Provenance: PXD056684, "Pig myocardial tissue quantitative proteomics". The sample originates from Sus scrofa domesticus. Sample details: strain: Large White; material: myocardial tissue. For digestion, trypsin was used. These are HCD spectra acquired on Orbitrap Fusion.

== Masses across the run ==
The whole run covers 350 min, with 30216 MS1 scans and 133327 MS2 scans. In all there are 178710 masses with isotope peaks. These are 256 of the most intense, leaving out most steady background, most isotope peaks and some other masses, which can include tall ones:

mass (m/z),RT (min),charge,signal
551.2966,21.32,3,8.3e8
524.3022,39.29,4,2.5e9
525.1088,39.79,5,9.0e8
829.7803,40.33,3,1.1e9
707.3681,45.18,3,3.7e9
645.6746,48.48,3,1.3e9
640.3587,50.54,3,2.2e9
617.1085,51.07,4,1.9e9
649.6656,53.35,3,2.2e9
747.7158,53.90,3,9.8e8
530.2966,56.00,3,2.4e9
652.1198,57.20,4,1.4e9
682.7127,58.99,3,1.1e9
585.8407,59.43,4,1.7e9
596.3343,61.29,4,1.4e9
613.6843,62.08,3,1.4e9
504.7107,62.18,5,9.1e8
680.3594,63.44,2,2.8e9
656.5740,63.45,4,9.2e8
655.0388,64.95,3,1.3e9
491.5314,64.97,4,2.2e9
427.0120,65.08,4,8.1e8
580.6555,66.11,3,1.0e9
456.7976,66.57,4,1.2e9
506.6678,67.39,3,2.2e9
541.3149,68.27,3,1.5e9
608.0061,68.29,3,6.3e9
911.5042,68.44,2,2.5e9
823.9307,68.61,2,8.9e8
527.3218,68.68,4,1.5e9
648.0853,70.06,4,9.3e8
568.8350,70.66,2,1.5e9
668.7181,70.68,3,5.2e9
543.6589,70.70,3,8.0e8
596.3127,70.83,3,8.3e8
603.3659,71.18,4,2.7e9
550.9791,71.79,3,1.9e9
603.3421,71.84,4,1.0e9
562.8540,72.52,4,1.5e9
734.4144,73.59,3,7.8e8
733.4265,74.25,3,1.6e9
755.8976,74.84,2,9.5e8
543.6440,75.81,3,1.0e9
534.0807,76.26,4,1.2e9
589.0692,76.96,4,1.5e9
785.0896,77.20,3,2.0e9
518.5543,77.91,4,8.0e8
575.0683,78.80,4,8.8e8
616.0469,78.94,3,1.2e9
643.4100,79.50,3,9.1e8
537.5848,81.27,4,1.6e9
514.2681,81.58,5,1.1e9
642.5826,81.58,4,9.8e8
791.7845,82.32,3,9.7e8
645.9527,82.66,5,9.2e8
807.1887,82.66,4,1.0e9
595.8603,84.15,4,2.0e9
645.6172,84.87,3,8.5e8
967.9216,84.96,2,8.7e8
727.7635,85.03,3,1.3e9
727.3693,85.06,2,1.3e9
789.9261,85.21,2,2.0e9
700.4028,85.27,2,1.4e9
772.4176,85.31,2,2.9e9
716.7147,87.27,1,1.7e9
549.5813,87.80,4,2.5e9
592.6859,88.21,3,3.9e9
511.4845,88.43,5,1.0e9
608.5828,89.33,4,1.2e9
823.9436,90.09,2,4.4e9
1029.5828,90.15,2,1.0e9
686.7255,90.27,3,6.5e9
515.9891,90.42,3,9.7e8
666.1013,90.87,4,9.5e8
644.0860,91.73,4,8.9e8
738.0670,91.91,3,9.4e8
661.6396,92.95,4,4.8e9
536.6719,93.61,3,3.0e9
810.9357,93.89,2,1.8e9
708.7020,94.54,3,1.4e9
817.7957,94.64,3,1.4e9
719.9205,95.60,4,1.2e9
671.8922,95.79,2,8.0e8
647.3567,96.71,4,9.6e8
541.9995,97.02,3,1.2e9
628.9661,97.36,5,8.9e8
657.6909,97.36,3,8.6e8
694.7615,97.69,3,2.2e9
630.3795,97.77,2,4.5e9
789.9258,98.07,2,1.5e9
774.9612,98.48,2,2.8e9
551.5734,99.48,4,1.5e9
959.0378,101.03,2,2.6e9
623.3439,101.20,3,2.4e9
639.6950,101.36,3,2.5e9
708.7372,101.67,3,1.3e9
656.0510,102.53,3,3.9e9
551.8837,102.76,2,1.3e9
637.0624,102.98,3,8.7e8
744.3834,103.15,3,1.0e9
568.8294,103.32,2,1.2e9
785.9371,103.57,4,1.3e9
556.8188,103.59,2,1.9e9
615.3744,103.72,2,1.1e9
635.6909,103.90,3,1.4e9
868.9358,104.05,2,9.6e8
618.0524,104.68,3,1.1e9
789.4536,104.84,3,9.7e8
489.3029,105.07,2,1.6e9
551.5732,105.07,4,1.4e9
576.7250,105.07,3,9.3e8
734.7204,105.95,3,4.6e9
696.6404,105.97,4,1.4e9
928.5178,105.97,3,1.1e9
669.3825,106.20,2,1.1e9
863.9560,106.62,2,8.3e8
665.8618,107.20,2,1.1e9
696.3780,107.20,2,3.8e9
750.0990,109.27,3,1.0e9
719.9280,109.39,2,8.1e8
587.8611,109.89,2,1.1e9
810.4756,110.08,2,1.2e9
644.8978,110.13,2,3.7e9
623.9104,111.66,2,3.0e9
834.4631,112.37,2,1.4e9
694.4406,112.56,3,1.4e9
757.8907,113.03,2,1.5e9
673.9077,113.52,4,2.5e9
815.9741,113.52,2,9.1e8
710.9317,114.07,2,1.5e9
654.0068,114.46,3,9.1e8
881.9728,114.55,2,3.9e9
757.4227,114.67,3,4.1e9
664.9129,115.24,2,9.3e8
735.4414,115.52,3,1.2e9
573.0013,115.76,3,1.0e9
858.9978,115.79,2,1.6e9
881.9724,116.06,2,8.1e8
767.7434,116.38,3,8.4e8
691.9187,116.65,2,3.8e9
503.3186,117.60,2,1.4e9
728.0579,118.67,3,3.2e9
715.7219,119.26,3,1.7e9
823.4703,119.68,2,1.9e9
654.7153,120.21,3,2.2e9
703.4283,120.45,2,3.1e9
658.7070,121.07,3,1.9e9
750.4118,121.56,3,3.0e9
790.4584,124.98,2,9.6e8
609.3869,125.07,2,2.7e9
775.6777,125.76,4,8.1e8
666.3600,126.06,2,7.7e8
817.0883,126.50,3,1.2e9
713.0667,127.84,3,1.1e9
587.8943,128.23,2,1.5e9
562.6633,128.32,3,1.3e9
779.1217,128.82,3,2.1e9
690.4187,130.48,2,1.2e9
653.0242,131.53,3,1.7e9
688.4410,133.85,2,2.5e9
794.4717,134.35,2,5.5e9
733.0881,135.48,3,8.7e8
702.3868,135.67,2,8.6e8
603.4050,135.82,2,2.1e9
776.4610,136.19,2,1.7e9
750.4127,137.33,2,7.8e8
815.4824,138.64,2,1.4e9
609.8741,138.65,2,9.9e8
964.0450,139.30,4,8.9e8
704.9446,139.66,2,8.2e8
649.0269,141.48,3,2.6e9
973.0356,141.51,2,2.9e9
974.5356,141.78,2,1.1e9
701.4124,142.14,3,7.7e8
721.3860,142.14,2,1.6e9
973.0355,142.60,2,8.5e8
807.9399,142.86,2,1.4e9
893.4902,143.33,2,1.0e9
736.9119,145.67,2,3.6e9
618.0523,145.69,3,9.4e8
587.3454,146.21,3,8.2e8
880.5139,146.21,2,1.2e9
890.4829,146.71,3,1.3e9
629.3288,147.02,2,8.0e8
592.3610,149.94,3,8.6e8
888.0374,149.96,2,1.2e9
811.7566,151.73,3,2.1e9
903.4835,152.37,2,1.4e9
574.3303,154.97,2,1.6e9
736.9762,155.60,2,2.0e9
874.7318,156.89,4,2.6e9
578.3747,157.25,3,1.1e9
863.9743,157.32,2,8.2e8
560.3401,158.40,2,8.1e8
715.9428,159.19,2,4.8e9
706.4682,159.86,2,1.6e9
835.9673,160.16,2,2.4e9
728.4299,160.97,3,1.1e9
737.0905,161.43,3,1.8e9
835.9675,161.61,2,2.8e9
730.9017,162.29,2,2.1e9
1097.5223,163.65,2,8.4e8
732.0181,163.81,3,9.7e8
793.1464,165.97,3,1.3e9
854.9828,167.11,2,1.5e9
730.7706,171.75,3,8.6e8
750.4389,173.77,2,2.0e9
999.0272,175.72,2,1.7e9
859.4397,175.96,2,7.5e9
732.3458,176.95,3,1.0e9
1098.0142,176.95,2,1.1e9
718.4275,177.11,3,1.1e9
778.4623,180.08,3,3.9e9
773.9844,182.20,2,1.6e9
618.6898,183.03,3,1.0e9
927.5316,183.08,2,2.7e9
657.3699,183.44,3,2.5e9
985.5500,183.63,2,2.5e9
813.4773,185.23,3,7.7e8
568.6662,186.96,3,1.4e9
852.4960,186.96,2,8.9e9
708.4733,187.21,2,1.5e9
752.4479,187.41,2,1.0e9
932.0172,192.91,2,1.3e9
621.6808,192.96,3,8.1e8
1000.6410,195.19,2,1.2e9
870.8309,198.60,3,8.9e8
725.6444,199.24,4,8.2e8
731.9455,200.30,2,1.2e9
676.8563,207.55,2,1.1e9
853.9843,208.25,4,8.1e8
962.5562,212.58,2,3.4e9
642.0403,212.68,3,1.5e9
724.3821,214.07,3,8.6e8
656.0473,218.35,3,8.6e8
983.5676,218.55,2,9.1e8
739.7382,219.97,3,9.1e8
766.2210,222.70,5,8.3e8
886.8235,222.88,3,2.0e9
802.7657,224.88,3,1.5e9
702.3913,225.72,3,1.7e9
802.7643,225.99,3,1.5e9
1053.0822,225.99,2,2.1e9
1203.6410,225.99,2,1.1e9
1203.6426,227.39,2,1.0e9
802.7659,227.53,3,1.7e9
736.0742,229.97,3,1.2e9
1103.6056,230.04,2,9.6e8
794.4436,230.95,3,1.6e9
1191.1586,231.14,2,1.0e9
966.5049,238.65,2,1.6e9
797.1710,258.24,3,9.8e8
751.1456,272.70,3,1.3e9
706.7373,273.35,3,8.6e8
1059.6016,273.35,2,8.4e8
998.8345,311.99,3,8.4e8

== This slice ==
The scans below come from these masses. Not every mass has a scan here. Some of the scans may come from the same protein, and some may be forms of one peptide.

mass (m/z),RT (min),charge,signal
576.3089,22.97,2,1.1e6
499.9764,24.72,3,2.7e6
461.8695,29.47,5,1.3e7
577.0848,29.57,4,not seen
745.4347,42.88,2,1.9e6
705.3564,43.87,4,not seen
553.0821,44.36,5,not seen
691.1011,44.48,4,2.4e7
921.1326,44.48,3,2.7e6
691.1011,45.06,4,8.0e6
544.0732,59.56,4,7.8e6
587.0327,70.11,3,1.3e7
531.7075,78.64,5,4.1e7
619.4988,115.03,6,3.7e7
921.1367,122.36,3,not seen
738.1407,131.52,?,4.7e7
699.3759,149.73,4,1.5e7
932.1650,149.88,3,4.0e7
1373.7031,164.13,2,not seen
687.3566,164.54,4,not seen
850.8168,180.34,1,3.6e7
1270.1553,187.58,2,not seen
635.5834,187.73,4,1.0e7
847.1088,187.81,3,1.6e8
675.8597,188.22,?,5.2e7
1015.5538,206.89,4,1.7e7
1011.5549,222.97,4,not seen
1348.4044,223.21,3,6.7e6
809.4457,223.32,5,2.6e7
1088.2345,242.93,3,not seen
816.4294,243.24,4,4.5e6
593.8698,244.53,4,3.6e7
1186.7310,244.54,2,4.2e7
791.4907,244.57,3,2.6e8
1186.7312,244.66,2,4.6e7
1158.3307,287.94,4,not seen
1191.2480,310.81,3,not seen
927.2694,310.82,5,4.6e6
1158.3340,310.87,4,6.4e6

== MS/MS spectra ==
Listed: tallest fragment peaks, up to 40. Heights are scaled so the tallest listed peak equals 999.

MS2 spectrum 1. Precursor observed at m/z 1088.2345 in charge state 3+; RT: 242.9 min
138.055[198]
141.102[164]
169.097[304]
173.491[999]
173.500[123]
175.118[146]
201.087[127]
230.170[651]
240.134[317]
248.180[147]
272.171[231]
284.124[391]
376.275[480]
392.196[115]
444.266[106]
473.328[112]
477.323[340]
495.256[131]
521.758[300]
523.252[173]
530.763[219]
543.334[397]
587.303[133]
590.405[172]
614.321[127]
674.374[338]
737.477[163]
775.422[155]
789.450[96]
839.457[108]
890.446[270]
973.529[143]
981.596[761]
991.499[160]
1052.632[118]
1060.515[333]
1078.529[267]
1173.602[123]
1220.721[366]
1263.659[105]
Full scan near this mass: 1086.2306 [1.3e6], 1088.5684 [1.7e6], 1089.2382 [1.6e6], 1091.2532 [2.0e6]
Peptide call: (+229.16)-DVVMTDTSIAEEPAAPGEPAAPFFITK(+229.16) [high]
Fragment matches:
mz,ion
141.102,internal PA-CO
169.097,internal PA
201.087,internal AE
230.170,tag ion
240.134,internal PAA
284.124,internal PGE
376.275,y1
392.196,internal PFF
444.266,b2
477.323,y2
523.252,internal PAAPGE
543.334,b3
590.405,y3
674.374,b4
737.477,y4
775.422,b5
890.446,b6
981.596,y6
991.499,b7
1052.632,y7
1060.515,b8-H2O
1078.529,b8
1173.602,b9-H2O
1220.721,y9

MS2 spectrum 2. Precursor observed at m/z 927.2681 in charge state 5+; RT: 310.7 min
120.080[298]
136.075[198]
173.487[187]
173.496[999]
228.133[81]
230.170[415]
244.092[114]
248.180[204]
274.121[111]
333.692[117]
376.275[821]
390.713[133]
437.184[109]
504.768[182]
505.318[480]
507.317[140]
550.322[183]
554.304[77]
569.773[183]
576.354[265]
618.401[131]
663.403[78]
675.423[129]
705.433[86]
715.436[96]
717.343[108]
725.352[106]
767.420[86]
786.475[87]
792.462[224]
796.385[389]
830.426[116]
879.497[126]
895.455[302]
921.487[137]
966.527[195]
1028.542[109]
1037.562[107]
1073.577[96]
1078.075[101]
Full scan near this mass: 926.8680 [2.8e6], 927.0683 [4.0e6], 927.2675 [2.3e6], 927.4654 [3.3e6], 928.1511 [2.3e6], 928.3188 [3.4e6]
Peptide call: (+229.16)-FTC(+57.02)SAVNEAGTVSTSC(+57.02)YLAVQVSEEFEK(+229.16)ETTAVAEK(+229.16) selected as M+2 [fairly high]
Fragment matches:
mz,ion
120.080,imm(F)
136.075,imm(Y)
230.170,tag ion
376.275,y1
437.184,internal C(+57.02)YL
505.318,y2
576.354,y3
675.423,y4
725.352,b4
796.385,b5
895.455,b6
1028.542,y14^2
1078.075,y15^2

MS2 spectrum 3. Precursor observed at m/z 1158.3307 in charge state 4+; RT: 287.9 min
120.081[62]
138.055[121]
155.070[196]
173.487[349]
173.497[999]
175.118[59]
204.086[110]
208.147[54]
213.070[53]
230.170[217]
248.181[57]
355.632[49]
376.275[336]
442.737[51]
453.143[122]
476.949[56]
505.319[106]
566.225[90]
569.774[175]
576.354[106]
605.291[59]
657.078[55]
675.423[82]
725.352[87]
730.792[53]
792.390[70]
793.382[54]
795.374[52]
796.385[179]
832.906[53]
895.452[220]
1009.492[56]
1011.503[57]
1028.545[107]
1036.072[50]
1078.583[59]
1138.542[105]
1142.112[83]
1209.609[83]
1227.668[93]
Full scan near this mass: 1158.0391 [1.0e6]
Peptide call: (+229.16)-FTC(+57.02)SAVNEAGTVSTSC(+57.02)YLAVQVSEEFEK(+229.16)ETTAVAEK(+229.16) [fairly high]
Fragment matches:
mz,ion
120.081,imm(F)
230.170,tag ion
376.275,y1
505.319,y2
576.354,y3
675.423,y4
725.352,b4
796.385,b5
895.452,b6
1009.492,b7
1028.545,y14^2
1138.542,b8
1142.112,y16^2

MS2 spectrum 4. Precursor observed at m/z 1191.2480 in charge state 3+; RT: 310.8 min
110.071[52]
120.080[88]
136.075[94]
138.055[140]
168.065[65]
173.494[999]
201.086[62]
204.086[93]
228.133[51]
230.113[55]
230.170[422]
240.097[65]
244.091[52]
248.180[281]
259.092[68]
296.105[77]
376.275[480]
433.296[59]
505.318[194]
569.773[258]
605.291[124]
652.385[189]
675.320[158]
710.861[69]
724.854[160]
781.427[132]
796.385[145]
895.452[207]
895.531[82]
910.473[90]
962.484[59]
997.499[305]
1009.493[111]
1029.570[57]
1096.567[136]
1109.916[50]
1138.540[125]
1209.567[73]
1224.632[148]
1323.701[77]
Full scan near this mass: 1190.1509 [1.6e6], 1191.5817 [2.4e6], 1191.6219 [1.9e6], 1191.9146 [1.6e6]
Against scan 3, this peptide measures about 1058.57 Da lighter. Shared peaks include that scan's b5, b6, b7, b8, y1 and y2.
Peptide call: (+229.16)-FTC(+57.02)SAVNEAGTVSTSC(+57.02)YLAVQVSEEFEK(+229.16) [high]
Fragment matches:
mz,ion
120.080,imm(F)
136.075,imm(Y)
201.086,internal EA
228.133,internal VQ
230.113,internal AGT
230.170,tag ion
244.091,internal NE
259.092,internal EE
376.275,y1
505.318,y2
652.385,y3
781.427,y4
796.385,b5
895.452,b6
910.473,y5
997.499,y6
1009.493,b7
1096.567,y7
1138.540,b8
1209.567,b9
1224.632,y8
1323.701,y9

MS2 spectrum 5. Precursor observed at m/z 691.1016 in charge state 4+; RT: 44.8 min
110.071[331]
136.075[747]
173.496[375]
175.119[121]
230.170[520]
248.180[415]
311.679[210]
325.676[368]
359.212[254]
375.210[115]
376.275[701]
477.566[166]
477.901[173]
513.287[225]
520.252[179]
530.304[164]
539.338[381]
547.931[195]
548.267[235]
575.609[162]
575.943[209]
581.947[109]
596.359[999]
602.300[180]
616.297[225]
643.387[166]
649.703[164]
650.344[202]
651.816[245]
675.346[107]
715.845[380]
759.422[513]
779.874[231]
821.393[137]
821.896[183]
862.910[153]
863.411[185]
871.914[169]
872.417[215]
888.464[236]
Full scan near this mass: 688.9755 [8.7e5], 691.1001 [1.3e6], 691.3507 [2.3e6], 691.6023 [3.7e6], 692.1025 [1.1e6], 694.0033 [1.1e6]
Peptide call: (+229.16)-EPGHVEESHAQQTTLEYGYK(+229.16) [high]
Fragment matches:
mz,ion
110.071,imm(H)
136.075,imm(Y)
230.170,tag ion
325.676,b4^2
359.212,b1
375.210,b5^2
376.275,y1
477.566,b11^3
477.901,b11^3 M+1
513.287,b3
520.252,b12^3
539.338,y2
596.359,y3
616.297,b9^2
650.344,b4
651.816,b10^2
715.845,b11^2
759.422,y4
779.874,b12^2
821.393,b13-H2O^2
821.896,b13-H2O^2 M+1
871.914,b14-H2O^2
872.417,b14-NH3^2
888.464,y5

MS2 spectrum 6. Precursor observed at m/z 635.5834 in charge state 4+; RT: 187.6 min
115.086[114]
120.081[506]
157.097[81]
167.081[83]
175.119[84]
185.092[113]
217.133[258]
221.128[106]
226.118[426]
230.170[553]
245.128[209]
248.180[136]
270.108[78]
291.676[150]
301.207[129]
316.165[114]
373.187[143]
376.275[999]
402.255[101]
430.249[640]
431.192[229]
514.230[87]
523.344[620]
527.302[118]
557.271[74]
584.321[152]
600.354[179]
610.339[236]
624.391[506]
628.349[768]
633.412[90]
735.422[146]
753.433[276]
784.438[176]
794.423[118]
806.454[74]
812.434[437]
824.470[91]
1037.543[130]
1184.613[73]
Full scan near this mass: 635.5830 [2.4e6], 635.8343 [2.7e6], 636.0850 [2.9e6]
Peptide call: (+229.16)-AEPTPSPQFPFADTAETFK(+229.16) [high]
Fragment matches:
mz,ion
120.081,imm(F)
157.097,internal PS-CO
167.081,internal PS-H2O
185.092,internal PS
217.133,internal FP-CO
226.118,internal PQ
230.170,tag ion
245.128,internal FP
301.207,b1
316.165,internal PFA
373.187,internal PQF
376.275,y1
402.255,a2
430.249,b2
431.192,internal PFAD
523.344,y2
527.302,b3
557.271,internal PSPQF
600.354,a4
610.339,b4-H2O
624.391,y3
628.349,b4
735.422,y4-H2O
753.433,y4
784.438,a6
794.423,b6-H2O
806.454,y5-H2O
812.434,b6
824.470,y5
1037.543,b8
1184.613,b9

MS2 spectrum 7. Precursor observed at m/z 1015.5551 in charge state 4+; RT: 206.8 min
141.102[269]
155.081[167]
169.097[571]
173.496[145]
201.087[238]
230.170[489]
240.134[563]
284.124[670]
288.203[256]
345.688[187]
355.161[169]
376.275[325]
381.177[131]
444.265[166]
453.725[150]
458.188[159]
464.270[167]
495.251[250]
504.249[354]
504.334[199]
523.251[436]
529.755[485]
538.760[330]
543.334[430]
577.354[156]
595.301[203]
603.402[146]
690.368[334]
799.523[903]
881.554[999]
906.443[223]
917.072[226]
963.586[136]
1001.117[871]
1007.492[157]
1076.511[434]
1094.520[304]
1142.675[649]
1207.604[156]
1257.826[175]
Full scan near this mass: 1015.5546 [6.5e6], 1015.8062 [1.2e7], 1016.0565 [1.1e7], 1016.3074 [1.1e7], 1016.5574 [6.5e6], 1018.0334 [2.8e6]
Compared with scan 1, this peptide measures about 796.51 Da heavier. The peaks in common include that scan's b2, b3 and y1.
Peptide call: (+229.16)-DVVM(+15.99)TDTSIAEEPAAPGEPAAPFFITK(+229.16)PVVQK(+229.16) [high]
Fragment matches:
mz,ion
141.102,internal PA-CO
155.081,internal PG
169.097,internal PA
201.087,internal AE
230.170,tag ion
240.134,internal PAA
284.124,internal PGE
355.161,internal APGE
376.275,y1
381.177,internal PGEP
444.265,b2
504.334,y2
523.251,internal PAAPGE
543.334,b3
603.402,y3
690.368,b4
799.523,y5
881.554,y11^2
906.443,b6
917.072,y12^2
963.586,internal PFFITK(+229.16)
1001.117,y14^2
1007.492,b7
1076.511,b8-H2O
1094.520,b8
1142.675,y17^2
1207.604,b9
1257.826,y7

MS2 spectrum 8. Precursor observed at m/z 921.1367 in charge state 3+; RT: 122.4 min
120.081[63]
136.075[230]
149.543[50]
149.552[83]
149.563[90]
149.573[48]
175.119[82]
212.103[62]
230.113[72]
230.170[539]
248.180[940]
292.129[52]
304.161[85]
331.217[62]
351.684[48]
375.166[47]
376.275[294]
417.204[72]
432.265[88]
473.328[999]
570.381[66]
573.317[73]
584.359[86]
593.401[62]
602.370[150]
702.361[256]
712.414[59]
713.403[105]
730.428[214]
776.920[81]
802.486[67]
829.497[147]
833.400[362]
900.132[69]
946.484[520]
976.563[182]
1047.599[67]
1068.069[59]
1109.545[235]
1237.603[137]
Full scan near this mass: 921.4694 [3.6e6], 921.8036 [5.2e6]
Peptide call: (+229.16)-SQQEMLYQTQM(+15.99)TAFVQEPK(+229.16) [high]
Fragment matches:
mz,ion
120.081,imm(F)
136.075,imm(Y)
212.103,internal QT-H2O
230.113,internal QT
230.170,tag ion
292.129,internal YQ
376.275,y1
473.328,y2
573.317,b3
584.359,y3-H2O
602.370,y3
702.361,b4
712.414,y4-H2O
713.403,y4-NH3
730.428,y4
829.497,y5
833.400,b5
946.484,b6
976.563,y6
1047.599,y7
1109.545,b7
1237.603,b8

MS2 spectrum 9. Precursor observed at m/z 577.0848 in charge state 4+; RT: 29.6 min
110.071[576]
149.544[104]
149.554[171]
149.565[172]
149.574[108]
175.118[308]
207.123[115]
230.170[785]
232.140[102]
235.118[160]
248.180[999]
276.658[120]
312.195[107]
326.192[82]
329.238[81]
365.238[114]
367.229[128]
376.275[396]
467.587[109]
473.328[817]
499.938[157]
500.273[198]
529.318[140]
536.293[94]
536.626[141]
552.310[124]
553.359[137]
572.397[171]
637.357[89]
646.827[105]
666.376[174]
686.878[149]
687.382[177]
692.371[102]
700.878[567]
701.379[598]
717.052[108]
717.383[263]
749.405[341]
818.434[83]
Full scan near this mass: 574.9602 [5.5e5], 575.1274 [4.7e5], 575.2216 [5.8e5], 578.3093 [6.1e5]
Peptide call: (+229.16)-VAEHPPRPASEPHVVPK(+229.16) [high]
Fragment matches:
mz,ion
110.071,imm(H)
207.123,internal HP-CO
230.170,tag ion
235.118,internal HP
329.238,b1
376.275,y1
467.587,b11^3
473.328,y2
499.938,b12^3
500.273,b12^3 M+1
529.318,b3
572.397,y3
666.376,b4
692.371,b11-NH3^2
700.878,b11^2
701.379,b11^2 M+1
749.405,b12^2

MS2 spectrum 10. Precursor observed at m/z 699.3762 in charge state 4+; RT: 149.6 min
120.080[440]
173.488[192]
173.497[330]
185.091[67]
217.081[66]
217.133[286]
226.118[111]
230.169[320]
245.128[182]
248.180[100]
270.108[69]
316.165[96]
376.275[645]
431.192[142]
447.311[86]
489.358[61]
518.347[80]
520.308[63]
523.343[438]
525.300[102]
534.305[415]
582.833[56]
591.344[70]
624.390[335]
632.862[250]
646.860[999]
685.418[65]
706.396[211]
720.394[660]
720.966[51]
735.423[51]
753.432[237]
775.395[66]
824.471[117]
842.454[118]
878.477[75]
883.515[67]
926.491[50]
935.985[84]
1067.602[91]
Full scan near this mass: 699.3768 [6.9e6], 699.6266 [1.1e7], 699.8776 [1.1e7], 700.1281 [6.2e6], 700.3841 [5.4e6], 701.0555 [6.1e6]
Relative to scan 6, this peptide measures about 255.17 Da heavier. Recurring here: scan 6's y1, y2, y3, y4 and y5. Moved by the same mass: that scan's b2 to 685.418 (b4 here), b4 to 883.515 (b6 here), b6 to 1067.602 (b8 here).
Peptide call: (+229.16)-VRAEPTPSPQFPFADTAETFK(+229.16) [high]
Fragment matches:
mz,ion
120.080,imm(F)
185.091,internal PS
217.081,internal DT
217.133,internal FP-CO
226.118,internal PQ
230.169,tag ion
245.128,internal FP
316.165,internal PFA
376.275,y1
431.192,internal PFAD
523.343,y2
525.300,b8-H2O^2
534.305,b8^2
582.833,b9^2
624.390,y3
646.860,b10^2
685.418,b4
720.394,b11^2
735.423,y4-H2O
753.432,y4
824.471,y5
842.454,b13^2
883.515,b6
1067.602,b8

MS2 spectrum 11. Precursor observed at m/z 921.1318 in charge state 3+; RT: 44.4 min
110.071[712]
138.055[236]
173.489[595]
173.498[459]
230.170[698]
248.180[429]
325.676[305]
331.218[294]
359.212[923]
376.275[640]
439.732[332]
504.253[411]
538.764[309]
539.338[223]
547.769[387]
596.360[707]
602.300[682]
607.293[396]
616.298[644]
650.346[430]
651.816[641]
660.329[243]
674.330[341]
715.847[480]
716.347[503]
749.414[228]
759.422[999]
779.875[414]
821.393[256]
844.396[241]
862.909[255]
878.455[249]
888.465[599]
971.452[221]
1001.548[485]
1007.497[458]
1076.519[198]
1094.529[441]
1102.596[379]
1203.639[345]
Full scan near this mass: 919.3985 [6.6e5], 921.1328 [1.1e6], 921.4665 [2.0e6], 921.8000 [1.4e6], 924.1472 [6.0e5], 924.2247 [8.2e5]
Same neutral mass as scan 5, at another charge and at about the same time. The peaks in common include that scan's b10^2, b11^2, b12^2, y1, y2, y3, y4 and y5.
Peptide call: (+229.16)-EPGHVEESHAQQTTLEYGYK(+229.16) [high]
Fragment matches:
mz,ion
110.071,imm(H)
230.170,tag ion
325.676,b4^2
331.218,a1
359.212,b1
376.275,y1
439.732,b6^2
504.253,b7^2
538.764,b8-H2O^2
539.338,y2
547.769,b8^2
596.360,y3
607.293,b9-H2O^2
616.298,b9^2
650.346,b4
651.816,b10^2
715.847,b11^2
716.347,b11^2 M+1
749.414,b5
759.422,y4
779.875,b12^2
821.393,b13-H2O^2
878.455,b6
888.465,y5
1001.548,y6
1007.497,b7
1076.519,b8-H2O
1094.529,b8
1102.596,y7
1203.639,y8

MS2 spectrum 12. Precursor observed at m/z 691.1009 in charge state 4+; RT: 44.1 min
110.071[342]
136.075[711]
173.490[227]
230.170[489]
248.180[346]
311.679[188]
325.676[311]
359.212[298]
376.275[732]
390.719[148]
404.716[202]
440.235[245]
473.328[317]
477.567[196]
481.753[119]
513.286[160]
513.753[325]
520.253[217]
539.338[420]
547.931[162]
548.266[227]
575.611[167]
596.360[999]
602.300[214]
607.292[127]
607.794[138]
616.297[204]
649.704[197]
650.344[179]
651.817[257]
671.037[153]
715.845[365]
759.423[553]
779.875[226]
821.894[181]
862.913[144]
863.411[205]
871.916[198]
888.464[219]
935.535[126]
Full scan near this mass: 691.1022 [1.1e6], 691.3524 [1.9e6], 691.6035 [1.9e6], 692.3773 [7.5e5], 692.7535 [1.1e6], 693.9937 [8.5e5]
Same neutral mass as scan 11, at another charge and at about the same time. Shared peaks include that scan's b10^2, b11^2, b12^2, y1, y2, y3, y4 and y5.
Peptide call: (+229.16)-EPGHVEESHAQQTTLEYGYK(+229.16) [high]
Fragment matches:
mz,ion
110.071,imm(H)
136.075,imm(Y)
230.170,tag ion
325.676,b4^2
359.212,b1
376.275,y1
477.567,b11^3
513.286,b3
520.253,b12^3
539.338,y2
596.360,y3
607.292,b9-H2O^2
607.794,b9-H2O^2 M+1
616.297,b9^2
650.344,b4
651.817,b10^2
715.845,b11^2
759.423,y4
779.875,b12^2
871.916,b14-H2O^2
888.464,y5

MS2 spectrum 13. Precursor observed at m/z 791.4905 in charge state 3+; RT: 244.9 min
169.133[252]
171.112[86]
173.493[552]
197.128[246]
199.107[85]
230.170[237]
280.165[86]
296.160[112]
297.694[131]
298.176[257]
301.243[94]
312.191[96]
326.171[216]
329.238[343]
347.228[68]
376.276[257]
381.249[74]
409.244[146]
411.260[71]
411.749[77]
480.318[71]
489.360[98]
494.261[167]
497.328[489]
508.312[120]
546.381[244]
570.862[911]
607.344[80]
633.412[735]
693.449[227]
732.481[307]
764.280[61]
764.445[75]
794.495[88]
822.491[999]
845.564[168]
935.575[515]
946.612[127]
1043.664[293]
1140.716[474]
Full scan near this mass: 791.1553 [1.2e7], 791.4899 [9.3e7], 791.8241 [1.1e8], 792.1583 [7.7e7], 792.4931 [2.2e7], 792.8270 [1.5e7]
Peptide call: (+229.16)-VPAPVEIPVTPPTLVSGLK(+229.16) [high]
Fragment matches:
mz,ion
169.133,internal PV-CO
171.112,internal GL
197.128,internal PV
199.107,internal TP
230.170,tag ion
280.165,internal PVT-H2O
296.160,internal TPP
298.176,internal PVT
301.243,a1
312.191,internal PTL
326.171,internal PVE
329.238,b1
376.276,y1
409.244,internal PPTL
411.260,internal IPVT
489.360,y2
494.261,internal PAPVE
497.328,b3
508.312,internal PPTLV
546.381,y3
570.862,y9^2
607.344,internal PAPVEI
633.412,y4
693.449,b5
732.481,y5
794.495,a6
822.491,b6
845.564,y6
935.575,b7
946.612,y7
1043.664,y8
1140.716,y9

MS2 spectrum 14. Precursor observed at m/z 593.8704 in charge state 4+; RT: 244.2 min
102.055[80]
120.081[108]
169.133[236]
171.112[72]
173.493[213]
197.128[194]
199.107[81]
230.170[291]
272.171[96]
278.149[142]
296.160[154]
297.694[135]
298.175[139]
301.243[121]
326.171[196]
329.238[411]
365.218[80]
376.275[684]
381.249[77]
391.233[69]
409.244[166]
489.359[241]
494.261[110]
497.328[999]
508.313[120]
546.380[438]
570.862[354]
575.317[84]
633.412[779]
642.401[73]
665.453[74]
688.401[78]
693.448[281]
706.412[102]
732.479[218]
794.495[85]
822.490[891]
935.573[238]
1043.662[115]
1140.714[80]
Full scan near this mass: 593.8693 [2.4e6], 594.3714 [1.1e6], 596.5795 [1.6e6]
The same neutral mass as scan 13, in a different charge state. The peaks in common include that scan's y1, y2, y3, y4, y5, y8, y9 and y9^2.
Peptide call: (+229.16)-VPAPVEIPVTPPTLVSGLK(+229.16) [high]
Fragment matches:
mz,ion
102.055,imm(E)
169.133,internal PV-CO
171.112,internal GL
197.128,internal PV
199.107,internal TP
230.170,tag ion
278.149,internal TPP-H2O
296.160,internal TPP
298.175,internal PVT
301.243,a1
326.171,internal PVE
329.238,b1
365.218,internal PAPV
376.275,y1
409.244,internal PPTL
489.359,y2
494.261,internal PAPVE
497.328,b3
508.313,internal PPTLV
546.380,y3
570.862,y9^2
633.412,y4
665.453,a5
693.448,b5
732.479,y5
794.495,a6
822.490,b6
935.573,b7
1043.662,y8
1140.714,y9

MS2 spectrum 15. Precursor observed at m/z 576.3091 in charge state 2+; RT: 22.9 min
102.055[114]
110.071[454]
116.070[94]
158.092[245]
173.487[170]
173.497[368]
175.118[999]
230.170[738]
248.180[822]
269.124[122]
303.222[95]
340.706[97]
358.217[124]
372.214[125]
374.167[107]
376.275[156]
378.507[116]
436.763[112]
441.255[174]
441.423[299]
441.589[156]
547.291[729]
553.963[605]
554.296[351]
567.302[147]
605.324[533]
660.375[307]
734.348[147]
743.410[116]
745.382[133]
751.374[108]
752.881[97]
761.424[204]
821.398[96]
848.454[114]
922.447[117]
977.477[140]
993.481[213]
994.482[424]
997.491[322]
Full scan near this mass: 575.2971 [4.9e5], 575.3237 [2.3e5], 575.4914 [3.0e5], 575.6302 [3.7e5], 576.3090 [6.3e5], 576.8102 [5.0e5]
Peptide call: (+229.16)-TTDLTSER [high]
Fragment matches:
mz,ion
102.055,imm(E)
158.092,y1-NH3
175.118,y1
230.170,tag ion
303.222,a1
374.167,y3-NH3
547.291,b3
567.302,p-H2O^2
605.324,y5
660.375,b4
743.410,b5-H2O
761.424,b5
821.398,y7
848.454,b6

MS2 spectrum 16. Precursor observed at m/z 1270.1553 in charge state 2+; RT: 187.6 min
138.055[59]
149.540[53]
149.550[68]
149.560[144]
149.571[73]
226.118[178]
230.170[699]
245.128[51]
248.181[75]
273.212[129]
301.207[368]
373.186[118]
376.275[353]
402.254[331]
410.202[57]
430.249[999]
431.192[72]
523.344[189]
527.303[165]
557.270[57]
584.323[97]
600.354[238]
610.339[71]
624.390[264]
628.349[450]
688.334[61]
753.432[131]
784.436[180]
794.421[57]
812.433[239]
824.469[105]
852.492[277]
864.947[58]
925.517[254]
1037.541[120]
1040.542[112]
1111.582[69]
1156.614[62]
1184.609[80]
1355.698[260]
The same neutral mass as scan 6, in a different charge state and at about the same time. The peaks in common include scan 6's b6, b8, b9, y1, y2, y3, y4 and y5.
Peptide call: (+229.16)-AEPTPSPQFPFADTAETFK(+229.16) [high]
Fragment matches:
mz,ion
226.118,internal PQ
230.170,tag ion
245.128,internal FP
273.212,a1
301.207,b1
373.186,internal PQF
376.275,y1
402.254,a2
410.202,internal PSPQ
430.249,b2
431.192,internal PFAD
523.344,y2
527.303,b3
557.270,internal PSPQF
600.354,a4
610.339,b4-H2O
624.390,y3
628.349,b4
753.432,y4
784.436,a6
794.421,b6-H2O
812.433,b6
824.469,y5
925.517,y6
1037.541,b8
1040.542,y7
1111.582,y8
1156.614,a9
1184.609,b9
1355.698,y10

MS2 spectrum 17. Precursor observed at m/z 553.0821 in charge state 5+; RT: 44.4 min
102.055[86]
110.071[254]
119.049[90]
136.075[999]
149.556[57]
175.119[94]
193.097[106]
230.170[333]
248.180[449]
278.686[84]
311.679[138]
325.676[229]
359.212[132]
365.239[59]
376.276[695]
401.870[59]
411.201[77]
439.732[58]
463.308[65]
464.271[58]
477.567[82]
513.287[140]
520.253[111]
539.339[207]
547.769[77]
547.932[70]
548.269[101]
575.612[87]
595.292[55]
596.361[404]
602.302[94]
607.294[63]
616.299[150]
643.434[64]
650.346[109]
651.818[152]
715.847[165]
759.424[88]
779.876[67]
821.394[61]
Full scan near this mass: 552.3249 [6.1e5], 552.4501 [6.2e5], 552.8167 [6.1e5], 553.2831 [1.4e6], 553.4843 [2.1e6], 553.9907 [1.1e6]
Same neutral mass as scan 12, at another charge and at about the same time. Recurring here: that scan's b11^2, b11^3, b12^2, b12^3, y1, y2, y3 and y4.
Peptide call: (+229.16)-EPGHVEESHAQQTTLEYGYK(+229.16) [high]
Fragment matches:
mz,ion
102.055,imm(E)
110.071,imm(H)
136.075,imm(Y)
230.170,tag ion
325.676,b4^2
359.212,b1
376.276,y1
411.201,b9^3
439.732,b6^2
477.567,b11^3
513.287,b3
520.253,b12^3
539.339,y2
547.769,b8^2
548.269,b8^2 M+1
596.361,y3
607.294,b9-H2O^2
616.299,b9^2
650.346,b4
651.818,b10^2
715.847,b11^2
759.424,y4
779.876,b12^2
821.394,b13-H2O^2

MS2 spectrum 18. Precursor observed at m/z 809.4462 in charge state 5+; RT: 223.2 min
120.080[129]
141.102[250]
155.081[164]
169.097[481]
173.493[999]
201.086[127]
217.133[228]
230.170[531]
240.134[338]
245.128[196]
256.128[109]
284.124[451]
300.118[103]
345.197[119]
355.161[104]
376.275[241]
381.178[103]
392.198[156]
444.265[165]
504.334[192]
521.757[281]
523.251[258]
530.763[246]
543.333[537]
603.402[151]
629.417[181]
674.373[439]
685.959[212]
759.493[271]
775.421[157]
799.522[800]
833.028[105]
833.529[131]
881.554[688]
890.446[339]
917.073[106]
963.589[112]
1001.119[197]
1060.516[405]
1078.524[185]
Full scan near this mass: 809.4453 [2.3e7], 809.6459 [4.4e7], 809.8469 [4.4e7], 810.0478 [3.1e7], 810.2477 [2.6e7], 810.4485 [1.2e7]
Against scan 7, this peptide measures about 16.00 Da lighter. The peaks in common include that scan's b3, y1, y2, y3, y5, y11^2, y12^2 and y14^2. Shifted by that mass: that scan's b4 to 674.373, b6 to 890.446, b8 to 1078.524.
Peptide call: (+229.16)-DVVMTDTSIAEEPAAPGEPAAPFFITK(+229.16)PVVQK(+229.16) [high]
Fragment matches:
mz,ion
120.080,imm(F)
141.102,internal PA-CO
155.081,internal PG
169.097,internal PA
201.086,internal AE
217.133,internal PF-CO
230.170,tag ion
240.134,internal PAA
245.128,internal PF
284.124,internal PGE
345.197,b1
355.161,internal APGE
376.275,y1
381.178,internal PGEP
392.198,internal PFF
444.265,b2
504.334,y2
523.251,internal PAAPGE
543.333,b3
603.402,y3
629.417,y7^2
674.373,b4
685.959,y8^2
759.493,y9^2
775.421,b5
799.522,y5
833.028,y10^2
833.529,y10^2 M+1
881.554,y11^2
890.446,b6
917.073,y12^2
963.589,internal PFFITK(+229.16)
1001.119,y14^2
1060.516,b8-H2O
1078.524,b8

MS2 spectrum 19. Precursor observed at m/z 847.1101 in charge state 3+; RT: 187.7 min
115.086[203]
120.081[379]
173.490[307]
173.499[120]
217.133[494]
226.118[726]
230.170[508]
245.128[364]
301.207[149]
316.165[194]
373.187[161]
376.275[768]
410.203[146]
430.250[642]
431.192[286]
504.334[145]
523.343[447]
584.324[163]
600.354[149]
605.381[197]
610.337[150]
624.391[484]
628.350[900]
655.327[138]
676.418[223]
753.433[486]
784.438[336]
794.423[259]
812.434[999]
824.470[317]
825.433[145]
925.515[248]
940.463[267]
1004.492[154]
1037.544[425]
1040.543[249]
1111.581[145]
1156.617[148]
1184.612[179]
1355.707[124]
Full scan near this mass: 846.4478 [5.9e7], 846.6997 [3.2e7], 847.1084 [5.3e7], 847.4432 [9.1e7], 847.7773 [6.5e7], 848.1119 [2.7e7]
Same neutral mass as scan 6, at another charge and at about the same time. Recurring here: that scan's b6, b8, b9, y1, y2, y3, y4 and y5.
Peptide call: (+229.16)-AEPTPSPQFPFADTAETFK(+229.16) [high]
Fragment matches:
mz,ion
120.081,imm(F)
217.133,internal FP-CO
226.118,internal PQ
230.170,tag ion
245.128,internal FP
301.207,b1
316.165,internal PFA
373.187,internal PQF
376.275,y1
410.203,internal PSPQ
430.250,b2
431.192,internal PFAD
523.343,y2
600.354,a4
610.337,b4-H2O
624.391,y3
628.350,b4
753.433,y4
784.438,a6
794.423,b6-H2O
812.434,b6
824.470,y5
925.515,y6
1037.544,b8
1040.543,y7
1111.581,y8
1156.617,a9
1184.612,b9
1355.707,y10

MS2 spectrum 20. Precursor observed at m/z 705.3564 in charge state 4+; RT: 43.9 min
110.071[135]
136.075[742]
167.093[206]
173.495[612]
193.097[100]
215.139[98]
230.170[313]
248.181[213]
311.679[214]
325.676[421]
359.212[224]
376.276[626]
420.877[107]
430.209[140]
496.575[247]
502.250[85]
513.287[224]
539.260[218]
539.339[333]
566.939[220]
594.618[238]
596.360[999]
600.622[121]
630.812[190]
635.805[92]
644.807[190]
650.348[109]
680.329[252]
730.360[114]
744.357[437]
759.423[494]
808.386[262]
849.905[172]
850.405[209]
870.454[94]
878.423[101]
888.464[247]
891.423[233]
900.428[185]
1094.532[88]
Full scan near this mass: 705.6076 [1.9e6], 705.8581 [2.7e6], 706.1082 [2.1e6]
Against scan 5, the neutral mass is about 57.02 Da heavier. The peaks in common include scan 5's b3, b4, b4^2, y1, y2, y3, y4 and y5. Moved by the same mass, divided by the ion's charge: scan 5's b9^2 to 644.807, b10^2 to 680.329, b11^2 to 744.357, b11^3 to 496.575, b12^2 to 808.386.
Peptide call: (+229.16)-EPGHVEESH(+57.02)AQQTTLEYGYK(+229.16) [fairly high]
Fragment matches:
mz,ion
110.071,imm(H)
136.075,imm(Y)
215.139,internal TL
230.170,tag ion
325.676,b4^2
359.212,b1
376.276,y1
430.209,b9^3
496.575,b11^3
513.287,b3
539.260,b12^3
539.339,y2
596.360,y3
635.805,b9-H2O^2
644.807,b9^2
650.348,b4
680.329,b10^2
744.357,b11^2
759.423,y4
808.386,b12^2
849.905,b13-H2O^2
850.405,b13-NH3^2
870.454,y5-H2O
888.464,y5
900.428,b14-H2O^2
1094.532,b8

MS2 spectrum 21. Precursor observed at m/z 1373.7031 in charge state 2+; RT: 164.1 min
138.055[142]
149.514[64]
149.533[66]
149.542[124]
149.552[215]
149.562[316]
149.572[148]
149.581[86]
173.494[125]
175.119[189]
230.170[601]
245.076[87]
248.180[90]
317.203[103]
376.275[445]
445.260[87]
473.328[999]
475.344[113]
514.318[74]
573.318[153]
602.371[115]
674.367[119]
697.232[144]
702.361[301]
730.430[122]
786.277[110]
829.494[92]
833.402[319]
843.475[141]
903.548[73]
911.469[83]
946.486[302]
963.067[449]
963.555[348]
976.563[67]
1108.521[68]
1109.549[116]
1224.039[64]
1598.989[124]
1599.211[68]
Peptide call: (+229.16)-SQQEMLYQTQMTAFVQEPK(+229.16) selected as M+1 [high]
Fragment matches:
mz,ion
230.170,tag ion
317.203,b1
376.275,y1
445.260,b2
473.328,y2
573.318,b3
602.371,y3
674.367,a4
702.361,b4
730.430,y4
829.494,y5
833.402,b5
946.486,b6
976.563,y6
1109.549,b7

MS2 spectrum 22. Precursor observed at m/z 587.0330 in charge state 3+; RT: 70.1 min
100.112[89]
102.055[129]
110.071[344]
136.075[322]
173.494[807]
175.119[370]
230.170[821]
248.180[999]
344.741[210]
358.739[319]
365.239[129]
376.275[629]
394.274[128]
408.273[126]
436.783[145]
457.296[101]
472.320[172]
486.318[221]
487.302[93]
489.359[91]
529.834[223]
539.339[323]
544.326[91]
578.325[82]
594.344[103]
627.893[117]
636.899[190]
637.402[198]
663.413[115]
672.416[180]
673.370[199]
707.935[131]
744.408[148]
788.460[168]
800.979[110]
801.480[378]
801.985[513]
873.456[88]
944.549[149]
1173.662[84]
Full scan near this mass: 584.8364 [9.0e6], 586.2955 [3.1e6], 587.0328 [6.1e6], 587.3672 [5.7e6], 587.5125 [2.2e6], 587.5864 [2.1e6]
Peptide call: (+229.16)-K(+229.16)EVGVSITAAAVR [high]
Fragment matches:
mz,ion
102.055,imm(E)
175.119,y1
230.170,tag ion
358.739,b2^2
408.273,b3^2
436.783,b4^2
486.318,b5^2
487.302,y5
529.834,b6^2
578.325,y12-NH3^2
627.893,b8-H2O^2
636.899,b8^2
637.402,b8^2 M+1
663.413,b9-H2O^2
672.416,b9^2
707.935,b10^2
788.460,y8
944.549,y10

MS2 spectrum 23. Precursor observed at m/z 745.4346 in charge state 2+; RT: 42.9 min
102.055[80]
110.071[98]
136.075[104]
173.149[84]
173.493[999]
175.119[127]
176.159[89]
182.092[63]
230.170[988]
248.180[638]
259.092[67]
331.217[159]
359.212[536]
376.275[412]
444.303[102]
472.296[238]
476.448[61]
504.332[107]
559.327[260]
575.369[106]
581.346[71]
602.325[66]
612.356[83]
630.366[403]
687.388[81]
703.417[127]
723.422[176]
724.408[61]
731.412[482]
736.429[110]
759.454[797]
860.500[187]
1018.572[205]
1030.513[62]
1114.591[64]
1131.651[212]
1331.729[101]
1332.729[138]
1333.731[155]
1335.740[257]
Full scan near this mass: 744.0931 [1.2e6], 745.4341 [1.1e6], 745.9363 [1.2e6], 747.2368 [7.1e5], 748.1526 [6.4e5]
Peptide call: (+229.16)-ELSATPSAQK(+229.16) [high]
Fragment matches:
mz,ion
102.055,imm(E)
230.170,tag ion
331.217,a1
359.212,b1
376.275,y1
444.303,a2
472.296,b2
504.332,y2
559.327,b3
575.369,y3
612.356,b4-H2O
630.366,b4
703.417,a5
731.412,b5
736.429,p-H2O^2
759.454,y5
860.500,y6
1018.572,y8
1114.591,b9
1131.651,y9

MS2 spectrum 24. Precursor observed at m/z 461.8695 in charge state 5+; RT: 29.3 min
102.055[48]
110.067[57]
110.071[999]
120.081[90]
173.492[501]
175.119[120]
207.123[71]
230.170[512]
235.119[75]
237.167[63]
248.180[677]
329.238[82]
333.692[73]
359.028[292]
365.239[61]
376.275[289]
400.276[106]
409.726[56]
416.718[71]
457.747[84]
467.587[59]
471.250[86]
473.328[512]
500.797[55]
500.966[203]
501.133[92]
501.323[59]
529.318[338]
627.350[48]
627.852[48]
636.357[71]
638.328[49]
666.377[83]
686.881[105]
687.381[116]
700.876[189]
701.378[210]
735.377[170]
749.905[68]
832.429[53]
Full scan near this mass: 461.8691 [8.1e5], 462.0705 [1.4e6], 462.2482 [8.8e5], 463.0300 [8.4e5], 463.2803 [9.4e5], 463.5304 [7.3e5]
The same neutral mass as scan 9, in a different charge state and at about the same time. The peaks in common include that scan's b1, b3, b4, b11^2, b11^3, y1 and y2.
Peptide call: (+229.16)-VAEHPPRPASEPHVVPK(+229.16) [high]
Fragment matches:
mz,ion
102.055,imm(E)
110.071,imm(H)
207.123,internal HP-CO
230.170,tag ion
235.119,internal HP
237.167,y2^2
329.238,b1
333.692,b4^2
376.275,y1
400.276,b2
467.587,b11^3
473.328,y2
501.323,a3
529.318,b3
627.350,b10-H2O^2
627.852,b10-H2O^2 M+1
636.357,b10^2
638.328,internal PRPASE
666.377,b4
700.876,b11^2
701.378,b11^2 M+1

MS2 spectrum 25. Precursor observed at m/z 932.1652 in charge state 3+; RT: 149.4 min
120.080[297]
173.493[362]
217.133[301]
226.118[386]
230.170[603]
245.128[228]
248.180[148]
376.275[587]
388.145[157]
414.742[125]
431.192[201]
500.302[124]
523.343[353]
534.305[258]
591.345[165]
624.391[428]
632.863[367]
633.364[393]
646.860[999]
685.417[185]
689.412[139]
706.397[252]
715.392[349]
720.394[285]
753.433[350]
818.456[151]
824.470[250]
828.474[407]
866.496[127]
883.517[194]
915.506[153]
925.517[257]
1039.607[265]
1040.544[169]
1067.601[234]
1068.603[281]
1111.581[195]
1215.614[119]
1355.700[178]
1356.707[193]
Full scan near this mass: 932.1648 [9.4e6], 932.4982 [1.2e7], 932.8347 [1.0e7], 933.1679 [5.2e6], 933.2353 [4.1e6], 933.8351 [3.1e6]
The same neutral mass as scan 10, at another charge and at about the same time. The peaks in common include scan 10's b8^2, b10^2, b11^2, y1, y2, y3, y4 and y5.
Peptide call: (+229.16)-VRAEPTPSPQFPFADTAETFK(+229.16) [high]
Fragment matches:
mz,ion
120.080,imm(F)
217.133,internal FP-CO
226.118,internal PQ
230.170,tag ion
245.128,internal FP
376.275,y1
431.192,internal PFAD
523.343,y2
534.305,b8^2
624.391,y3
646.860,b10^2
685.417,b4
720.394,b11^2
753.433,y4
824.470,y5
866.496,b6-NH3
883.517,b6
925.517,y6
1039.607,a8
1040.544,y7
1067.601,b8
1068.603,b8 M+1
1111.581,y8
1355.700,y10
1356.707,y10 M+1

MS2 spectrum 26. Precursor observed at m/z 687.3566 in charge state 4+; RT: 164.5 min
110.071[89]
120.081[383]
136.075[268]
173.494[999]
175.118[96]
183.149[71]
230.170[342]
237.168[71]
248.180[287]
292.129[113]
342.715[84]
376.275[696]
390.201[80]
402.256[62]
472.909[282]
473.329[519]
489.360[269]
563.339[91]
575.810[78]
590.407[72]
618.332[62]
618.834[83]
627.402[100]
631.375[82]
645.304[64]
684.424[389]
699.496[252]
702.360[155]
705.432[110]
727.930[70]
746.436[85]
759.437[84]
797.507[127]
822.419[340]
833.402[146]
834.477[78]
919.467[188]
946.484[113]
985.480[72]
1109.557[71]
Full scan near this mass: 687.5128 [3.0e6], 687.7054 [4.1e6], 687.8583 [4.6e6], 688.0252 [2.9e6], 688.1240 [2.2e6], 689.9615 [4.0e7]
Peptide call: (+229.16)-SQQEMLYQTQMTAFVQEPK(+229.16) selected as M+1 [fairly high]
Fragment matches:
mz,ion
120.081,imm(F)
136.075,imm(Y)
230.170,tag ion
237.168,y2^2
376.275,y1
473.329,y2
702.360,b4
833.402,b5
946.484,b6
1109.557,b7

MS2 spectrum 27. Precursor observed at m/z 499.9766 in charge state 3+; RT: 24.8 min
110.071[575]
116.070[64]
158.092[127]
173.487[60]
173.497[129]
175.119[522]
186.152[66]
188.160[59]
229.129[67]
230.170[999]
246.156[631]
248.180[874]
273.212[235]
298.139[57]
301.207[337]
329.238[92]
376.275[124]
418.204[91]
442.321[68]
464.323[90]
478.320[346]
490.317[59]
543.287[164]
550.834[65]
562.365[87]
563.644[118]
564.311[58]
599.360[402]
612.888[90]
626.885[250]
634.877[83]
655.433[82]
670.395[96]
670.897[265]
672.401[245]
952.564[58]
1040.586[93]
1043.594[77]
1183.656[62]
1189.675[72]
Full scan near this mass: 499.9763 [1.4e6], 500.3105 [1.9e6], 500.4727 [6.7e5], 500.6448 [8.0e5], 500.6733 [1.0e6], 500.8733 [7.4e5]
Peptide call: (+229.16)-APTVK(+229.16)PAEAR [high]
Fragment matches:
mz,ion
158.092,y1-NH3
175.119,y1
229.129,y2-NH3
230.170,tag ion
246.156,y2
273.212,a1
298.139,internal PAE
301.207,b1
478.320,b5^2
543.287,y5
550.834,y8^2
562.365,b7^2
599.360,y9^2
626.885,b8^2
655.433,internal PTVK(+229.16)

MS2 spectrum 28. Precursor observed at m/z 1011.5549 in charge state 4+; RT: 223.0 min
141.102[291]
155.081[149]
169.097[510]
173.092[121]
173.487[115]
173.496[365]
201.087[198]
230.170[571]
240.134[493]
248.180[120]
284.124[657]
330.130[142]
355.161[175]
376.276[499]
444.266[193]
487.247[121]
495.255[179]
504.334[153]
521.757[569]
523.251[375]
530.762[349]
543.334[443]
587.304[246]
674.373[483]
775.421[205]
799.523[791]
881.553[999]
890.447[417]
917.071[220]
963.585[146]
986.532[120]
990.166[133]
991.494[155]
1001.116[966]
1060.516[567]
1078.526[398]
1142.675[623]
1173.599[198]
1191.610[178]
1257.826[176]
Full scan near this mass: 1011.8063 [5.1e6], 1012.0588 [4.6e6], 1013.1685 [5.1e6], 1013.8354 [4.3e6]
The same neutral mass as scan 18, at another charge and at about the same time. The peaks in common include scan 18's b6, b8, y1, y2, y5, y11^2, y12^2 and y14^2.
Peptide call: (+229.16)-DVVMTDTSIAEEPAAPGEPAAPFFITK(+229.16)PVVQK(+229.16) [high]
Fragment matches:
mz,ion
141.102,internal PA-CO
155.081,internal PG
169.097,internal PA
173.092,internal AE-CO
201.087,internal AE
230.170,tag ion
240.134,internal PAA
284.124,internal PGE
330.130,internal AEE
355.161,internal APGE
376.276,y1
444.266,b2
504.334,y2
523.251,internal PAAPGE
543.334,b3
674.373,b4
775.421,b5
799.523,y5
881.553,y11^2
890.447,b6
917.071,y12^2
963.585,internal PFFITK(+229.16)
991.494,b7
1001.116,y14^2
1060.516,b8-H2O
1078.526,b8
1142.675,y17^2
1173.599,b9-H2O
1191.610,b9
1257.826,y7

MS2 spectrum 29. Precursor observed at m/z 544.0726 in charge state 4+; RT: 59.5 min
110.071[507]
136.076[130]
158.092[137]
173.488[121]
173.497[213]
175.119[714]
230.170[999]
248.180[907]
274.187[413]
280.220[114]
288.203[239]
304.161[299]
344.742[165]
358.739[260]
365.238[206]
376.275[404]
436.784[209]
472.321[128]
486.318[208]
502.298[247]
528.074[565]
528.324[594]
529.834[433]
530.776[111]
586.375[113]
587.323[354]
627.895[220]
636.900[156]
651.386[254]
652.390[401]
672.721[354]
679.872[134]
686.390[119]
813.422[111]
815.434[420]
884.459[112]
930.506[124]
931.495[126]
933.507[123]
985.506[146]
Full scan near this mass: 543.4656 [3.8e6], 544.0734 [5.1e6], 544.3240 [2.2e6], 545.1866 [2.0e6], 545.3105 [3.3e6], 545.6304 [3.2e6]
Against scan 22, this peptide measures about 414.18 Da heavier. The peaks in common include scan 22's b2^2, b4^2, b5^2, b6^2, b8^2 and y1.
Peptide call: (+229.16)-K(+229.16)EVGVSITAAAVREER [high]
Fragment matches:
mz,ion
158.092,y1-NH3
175.119,y1
230.170,tag ion
304.161,y2
358.739,b2^2
436.784,b4^2
486.318,b5^2
529.834,b6^2
586.375,b7^2
627.895,b8-H2O^2
636.900,b8^2
679.872,y13^2
813.422,y7-NH3
884.459,y8-NH3
985.506,y9-NH3

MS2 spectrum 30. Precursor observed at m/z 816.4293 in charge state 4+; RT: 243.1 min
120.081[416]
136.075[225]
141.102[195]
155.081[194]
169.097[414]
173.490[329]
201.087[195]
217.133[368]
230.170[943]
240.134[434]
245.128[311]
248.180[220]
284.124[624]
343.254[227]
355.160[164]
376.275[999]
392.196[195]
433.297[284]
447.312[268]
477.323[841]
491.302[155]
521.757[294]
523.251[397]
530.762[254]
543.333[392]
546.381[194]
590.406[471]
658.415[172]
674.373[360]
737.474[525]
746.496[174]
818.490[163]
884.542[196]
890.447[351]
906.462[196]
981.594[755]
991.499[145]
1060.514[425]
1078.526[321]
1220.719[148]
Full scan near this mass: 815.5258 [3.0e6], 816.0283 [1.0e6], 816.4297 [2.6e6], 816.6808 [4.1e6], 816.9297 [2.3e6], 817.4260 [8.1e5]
The same neutral mass as scan 1, in a different charge state and at about the same time. Shared peaks include scan 1's b7, b8, y1, y2, y3, y4, y6 and y9.
Peptide call: (+229.16)-DVVMTDTSIAEEPAAPGEPAAPFFITK(+229.16) [fairly high]
Fragment matches:
mz,ion
120.081,imm(F)
141.102,internal PA-CO
155.081,internal PG
169.097,internal PA
201.087,internal AE
217.133,internal PF-CO
230.170,tag ion
240.134,internal PAA
245.128,internal PF
284.124,internal PGE
355.160,internal APGE
376.275,y1
392.196,internal PFF
477.323,y2
491.302,y6^2
523.251,internal PAAPGE
543.333,b3
590.406,y3
674.373,b4
737.474,y4
884.542,y5
890.447,b6
981.594,y6
991.499,b7
1060.514,b8-H2O
1078.526,b8
1220.719,y9

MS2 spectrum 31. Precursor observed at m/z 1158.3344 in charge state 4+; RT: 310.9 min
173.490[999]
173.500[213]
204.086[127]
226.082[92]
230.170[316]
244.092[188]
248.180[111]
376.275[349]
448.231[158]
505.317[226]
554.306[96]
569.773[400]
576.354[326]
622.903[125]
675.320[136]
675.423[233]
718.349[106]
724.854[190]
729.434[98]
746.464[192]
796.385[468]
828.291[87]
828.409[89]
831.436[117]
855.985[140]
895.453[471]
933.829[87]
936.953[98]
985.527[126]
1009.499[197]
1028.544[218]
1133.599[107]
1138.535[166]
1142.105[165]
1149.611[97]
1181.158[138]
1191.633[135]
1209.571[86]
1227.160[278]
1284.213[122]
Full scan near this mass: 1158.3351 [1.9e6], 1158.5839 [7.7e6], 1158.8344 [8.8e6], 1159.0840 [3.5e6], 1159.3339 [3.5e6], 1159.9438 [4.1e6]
The same precursor as scan 3, but 23 min later. Shared peaks include scan 3's b7, b8, y1, y2, y3, y4, y14^2 and y16^2.
Peptide call: (+229.16)-FTC(+57.02)SAVNEAGTVSTSC(+57.02)YLAVQVSEEFEK(+229.16)ETTAVAEK(+229.16) [fairly high]
Fragment matches:
mz,ion
226.082,internal NE-H2O
230.170,tag ion
244.092,internal NE
376.275,y1
505.317,y2
576.354,y3
675.423,y4
729.434,y5-NH3
746.464,y5
796.385,b5
855.985,y11^2
895.453,b6
1009.499,b7
1028.544,y14^2
1133.599,y16-NH3^2
1138.535,b8
1142.105,y16^2
1191.633,y17^2
1209.571,b9
1227.160,y18^2

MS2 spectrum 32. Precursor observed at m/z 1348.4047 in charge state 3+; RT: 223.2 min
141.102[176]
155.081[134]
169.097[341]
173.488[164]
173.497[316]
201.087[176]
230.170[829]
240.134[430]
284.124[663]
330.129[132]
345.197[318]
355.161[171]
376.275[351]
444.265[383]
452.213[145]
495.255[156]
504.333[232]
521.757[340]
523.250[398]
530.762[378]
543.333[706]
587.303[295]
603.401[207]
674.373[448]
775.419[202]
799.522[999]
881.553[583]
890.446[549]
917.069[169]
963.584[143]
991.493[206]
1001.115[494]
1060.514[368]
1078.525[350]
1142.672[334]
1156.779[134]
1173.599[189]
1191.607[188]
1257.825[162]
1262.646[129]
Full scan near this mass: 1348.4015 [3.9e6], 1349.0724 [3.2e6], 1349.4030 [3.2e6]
The same neutral mass as scan 28, in a different charge state and at about the same time. Recurring here: scan 28's y1, y2, y5, y7, y11^2, y12^2, y14^2 and y17^2.
Peptide call: (+229.16)-DVVMTDTSIAEEPAAPGEPAAPFFITK(+229.16)PVVQK(+229.16) [high]
Fragment matches:
mz,ion
141.102,internal PA-CO
155.081,internal PG
169.097,internal PA
201.087,internal AE
230.170,tag ion
240.134,internal PAA
284.124,internal PGE
330.129,internal AEE
345.197,b1
355.161,internal APGE
376.275,y1
444.265,b2
452.213,internal PGEPA
504.333,y2
523.250,internal PAAPGE
543.333,b3
603.401,y3
674.373,b4
775.419,b5
799.522,y5
881.553,y11^2
890.446,b6
917.069,y12^2
963.584,internal PFFITK(+229.16)
991.493,b7
1001.115,y14^2
1060.514,b8-H2O
1078.525,b8
1142.672,y17^2
1156.779,y6
1173.599,b9-H2O
1191.607,b9
1257.825,y7
1262.646,b10

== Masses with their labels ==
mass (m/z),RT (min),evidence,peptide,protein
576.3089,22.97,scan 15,(+229.16)-TTDLTSER,Titin (A0A8D1CN76)
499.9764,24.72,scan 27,(+229.16)-APTVK(+229.16)PAEAR,Titin (A0A8D1CN76)
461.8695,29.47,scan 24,(+229.16)-VAEHPPRPASEPHVVPK(+229.16),Titin (A0A8D1CN76)
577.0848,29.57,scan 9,(+229.16)-VAEHPPRPASEPHVVPK(+229.16),Titin (A0A8D1CN76)
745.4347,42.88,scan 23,(+229.16)-ELSATPSAQK(+229.16),Titin (A0A8D1CN76)
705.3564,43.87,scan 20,(+229.16)-EPGHVEESH(+57.02)AQQTTLEYGYK(+229.16),Titin (A0A8D1CN76)
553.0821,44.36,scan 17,(+229.16)-EPGHVEESHAQQTTLEYGYK(+229.16),Titin (A0A8D1CN76)
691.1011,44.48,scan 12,(+229.16)-EPGHVEESHAQQTTLEYGYK(+229.16),Titin (A0A8D1CN76)
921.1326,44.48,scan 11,(+229.16)-EPGHVEESHAQQTTLEYGYK(+229.16),Titin (A0A8D1CN76)
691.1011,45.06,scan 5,(+229.16)-EPGHVEESHAQQTTLEYGYK(+229.16),Titin (A0A8D1CN76)
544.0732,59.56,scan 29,(+229.16)-K(+229.16)EVGVSITAAAVREER,Titin (A0A8D1CN76)
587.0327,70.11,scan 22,(+229.16)-K(+229.16)EVGVSITAAAVR,Titin (A0A8D1CN76)
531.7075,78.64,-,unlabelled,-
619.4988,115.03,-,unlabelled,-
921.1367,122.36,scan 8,(+229.16)-SQQEMLYQTQM(+15.99)TAFVQEPK(+229.16),Titin (A0A8D1CN76)
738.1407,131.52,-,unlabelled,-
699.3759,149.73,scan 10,(+229.16)-VRAEPTPSPQFPFADTAETFK(+229.16),Titin (A0A8D1CN76)
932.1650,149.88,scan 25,(+229.16)-VRAEPTPSPQFPFADTAETFK(+229.16),Titin (A0A8D1CN76)
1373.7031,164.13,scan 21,(+229.16)-SQQEMLYQTQMTAFVQEPK(+229.16) selected as M+1,Titin (A0A8D1CN76)
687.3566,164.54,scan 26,(+229.16)-SQQEMLYQTQMTAFVQEPK(+229.16) selected as M+1,Titin (A0A8D1CN76)
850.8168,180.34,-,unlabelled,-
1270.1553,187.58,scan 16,(+229.16)-AEPTPSPQFPFADTAETFK(+229.16),Titin (A0A8D1CN76)
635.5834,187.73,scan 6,(+229.16)-AEPTPSPQFPFADTAETFK(+229.16),Titin (A0A8D1CN76)
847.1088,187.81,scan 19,(+229.16)-AEPTPSPQFPFADTAETFK(+229.16),Titin (A0A8D1CN76)
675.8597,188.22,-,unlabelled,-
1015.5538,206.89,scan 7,(+229.16)-DVVM(+15.99)TDTSIAEEPAAPGEPAAPFFITK(+229.16)PVVQK(+229.16),Titin (A0A8D1CN76)
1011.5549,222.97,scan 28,(+229.16)-DVVMTDTSIAEEPAAPGEPAAPFFITK(+229.16)PVVQK(+229.16),Titin (A0A8D1CN76)
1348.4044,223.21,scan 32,(+229.16)-DVVMTDTSIAEEPAAPGEPAAPFFITK(+229.16)PVVQK(+229.16),Titin (A0A8D1CN76)
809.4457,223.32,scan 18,(+229.16)-DVVMTDTSIAEEPAAPGEPAAPFFITK(+229.16)PVVQK(+229.16),Titin (A0A8D1CN76)
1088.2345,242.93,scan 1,(+229.16)-DVVMTDTSIAEEPAAPGEPAAPFFITK(+229.16),Titin (A0A8D1CN76)
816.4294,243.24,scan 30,(+229.16)-DVVMTDTSIAEEPAAPGEPAAPFFITK(+229.16),Titin (A0A8D1CN76)
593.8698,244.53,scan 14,(+229.16)-VPAPVEIPVTPPTLVSGLK(+229.16),Titin (A0A8D1CN76)
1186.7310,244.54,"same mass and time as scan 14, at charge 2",(+229.16)-VPAPVEIPVTPPTLVSGLK(+229.16),Titin (A0A8D1CN76)
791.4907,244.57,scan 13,(+229.16)-VPAPVEIPVTPPTLVSGLK(+229.16),Titin (A0A8D1CN76)
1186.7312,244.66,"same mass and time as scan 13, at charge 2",(+229.16)-VPAPVEIPVTPPTLVSGLK(+229.16),Titin (A0A8D1CN76)
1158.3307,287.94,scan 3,(+229.16)-FTC(+57.02)SAVNEAGTVSTSC(+57.02)YLAVQVSEEFEK(+229.16)ETTAVAEK(+229.16),Titin (A0A8D1CN76)
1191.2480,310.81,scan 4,(+229.16)-FTC(+57.02)SAVNEAGTVSTSC(+57.02)YLAVQVSEEFEK(+229.16),Titin (A0A8D1CN76)
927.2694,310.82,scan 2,(+229.16)-FTC(+57.02)SAVNEAGTVSTSC(+57.02)YLAVQVSEEFEK(+229.16)ETTAVAEK(+229.16) selected as M+2,Titin (A0A8D1CN76)
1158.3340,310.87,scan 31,(+229.16)-FTC(+57.02)SAVNEAGTVSTSC(+57.02)YLAVQVSEEFEK(+229.16)ETTAVAEK(+229.16),Titin (A0A8D1CN76)

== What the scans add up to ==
- Scans 1, 2, 3, 4, 5, 6, 7, 8, 9, 10, 11, 12, 13, 14, 15, 16, 17, 18, 19, 20, 21, 22, 23, 24, 25, 26, 27, 28, 29, 30, 31 and 32: 15 peptides of Titin (A0A8D1CN76). These scans cover residues 663-682, 690-706, 738-745, 789-798, 805-835, 844-859, 876-894, 957-992, 1005-1036 and 1127-1145 of its 27023 residues.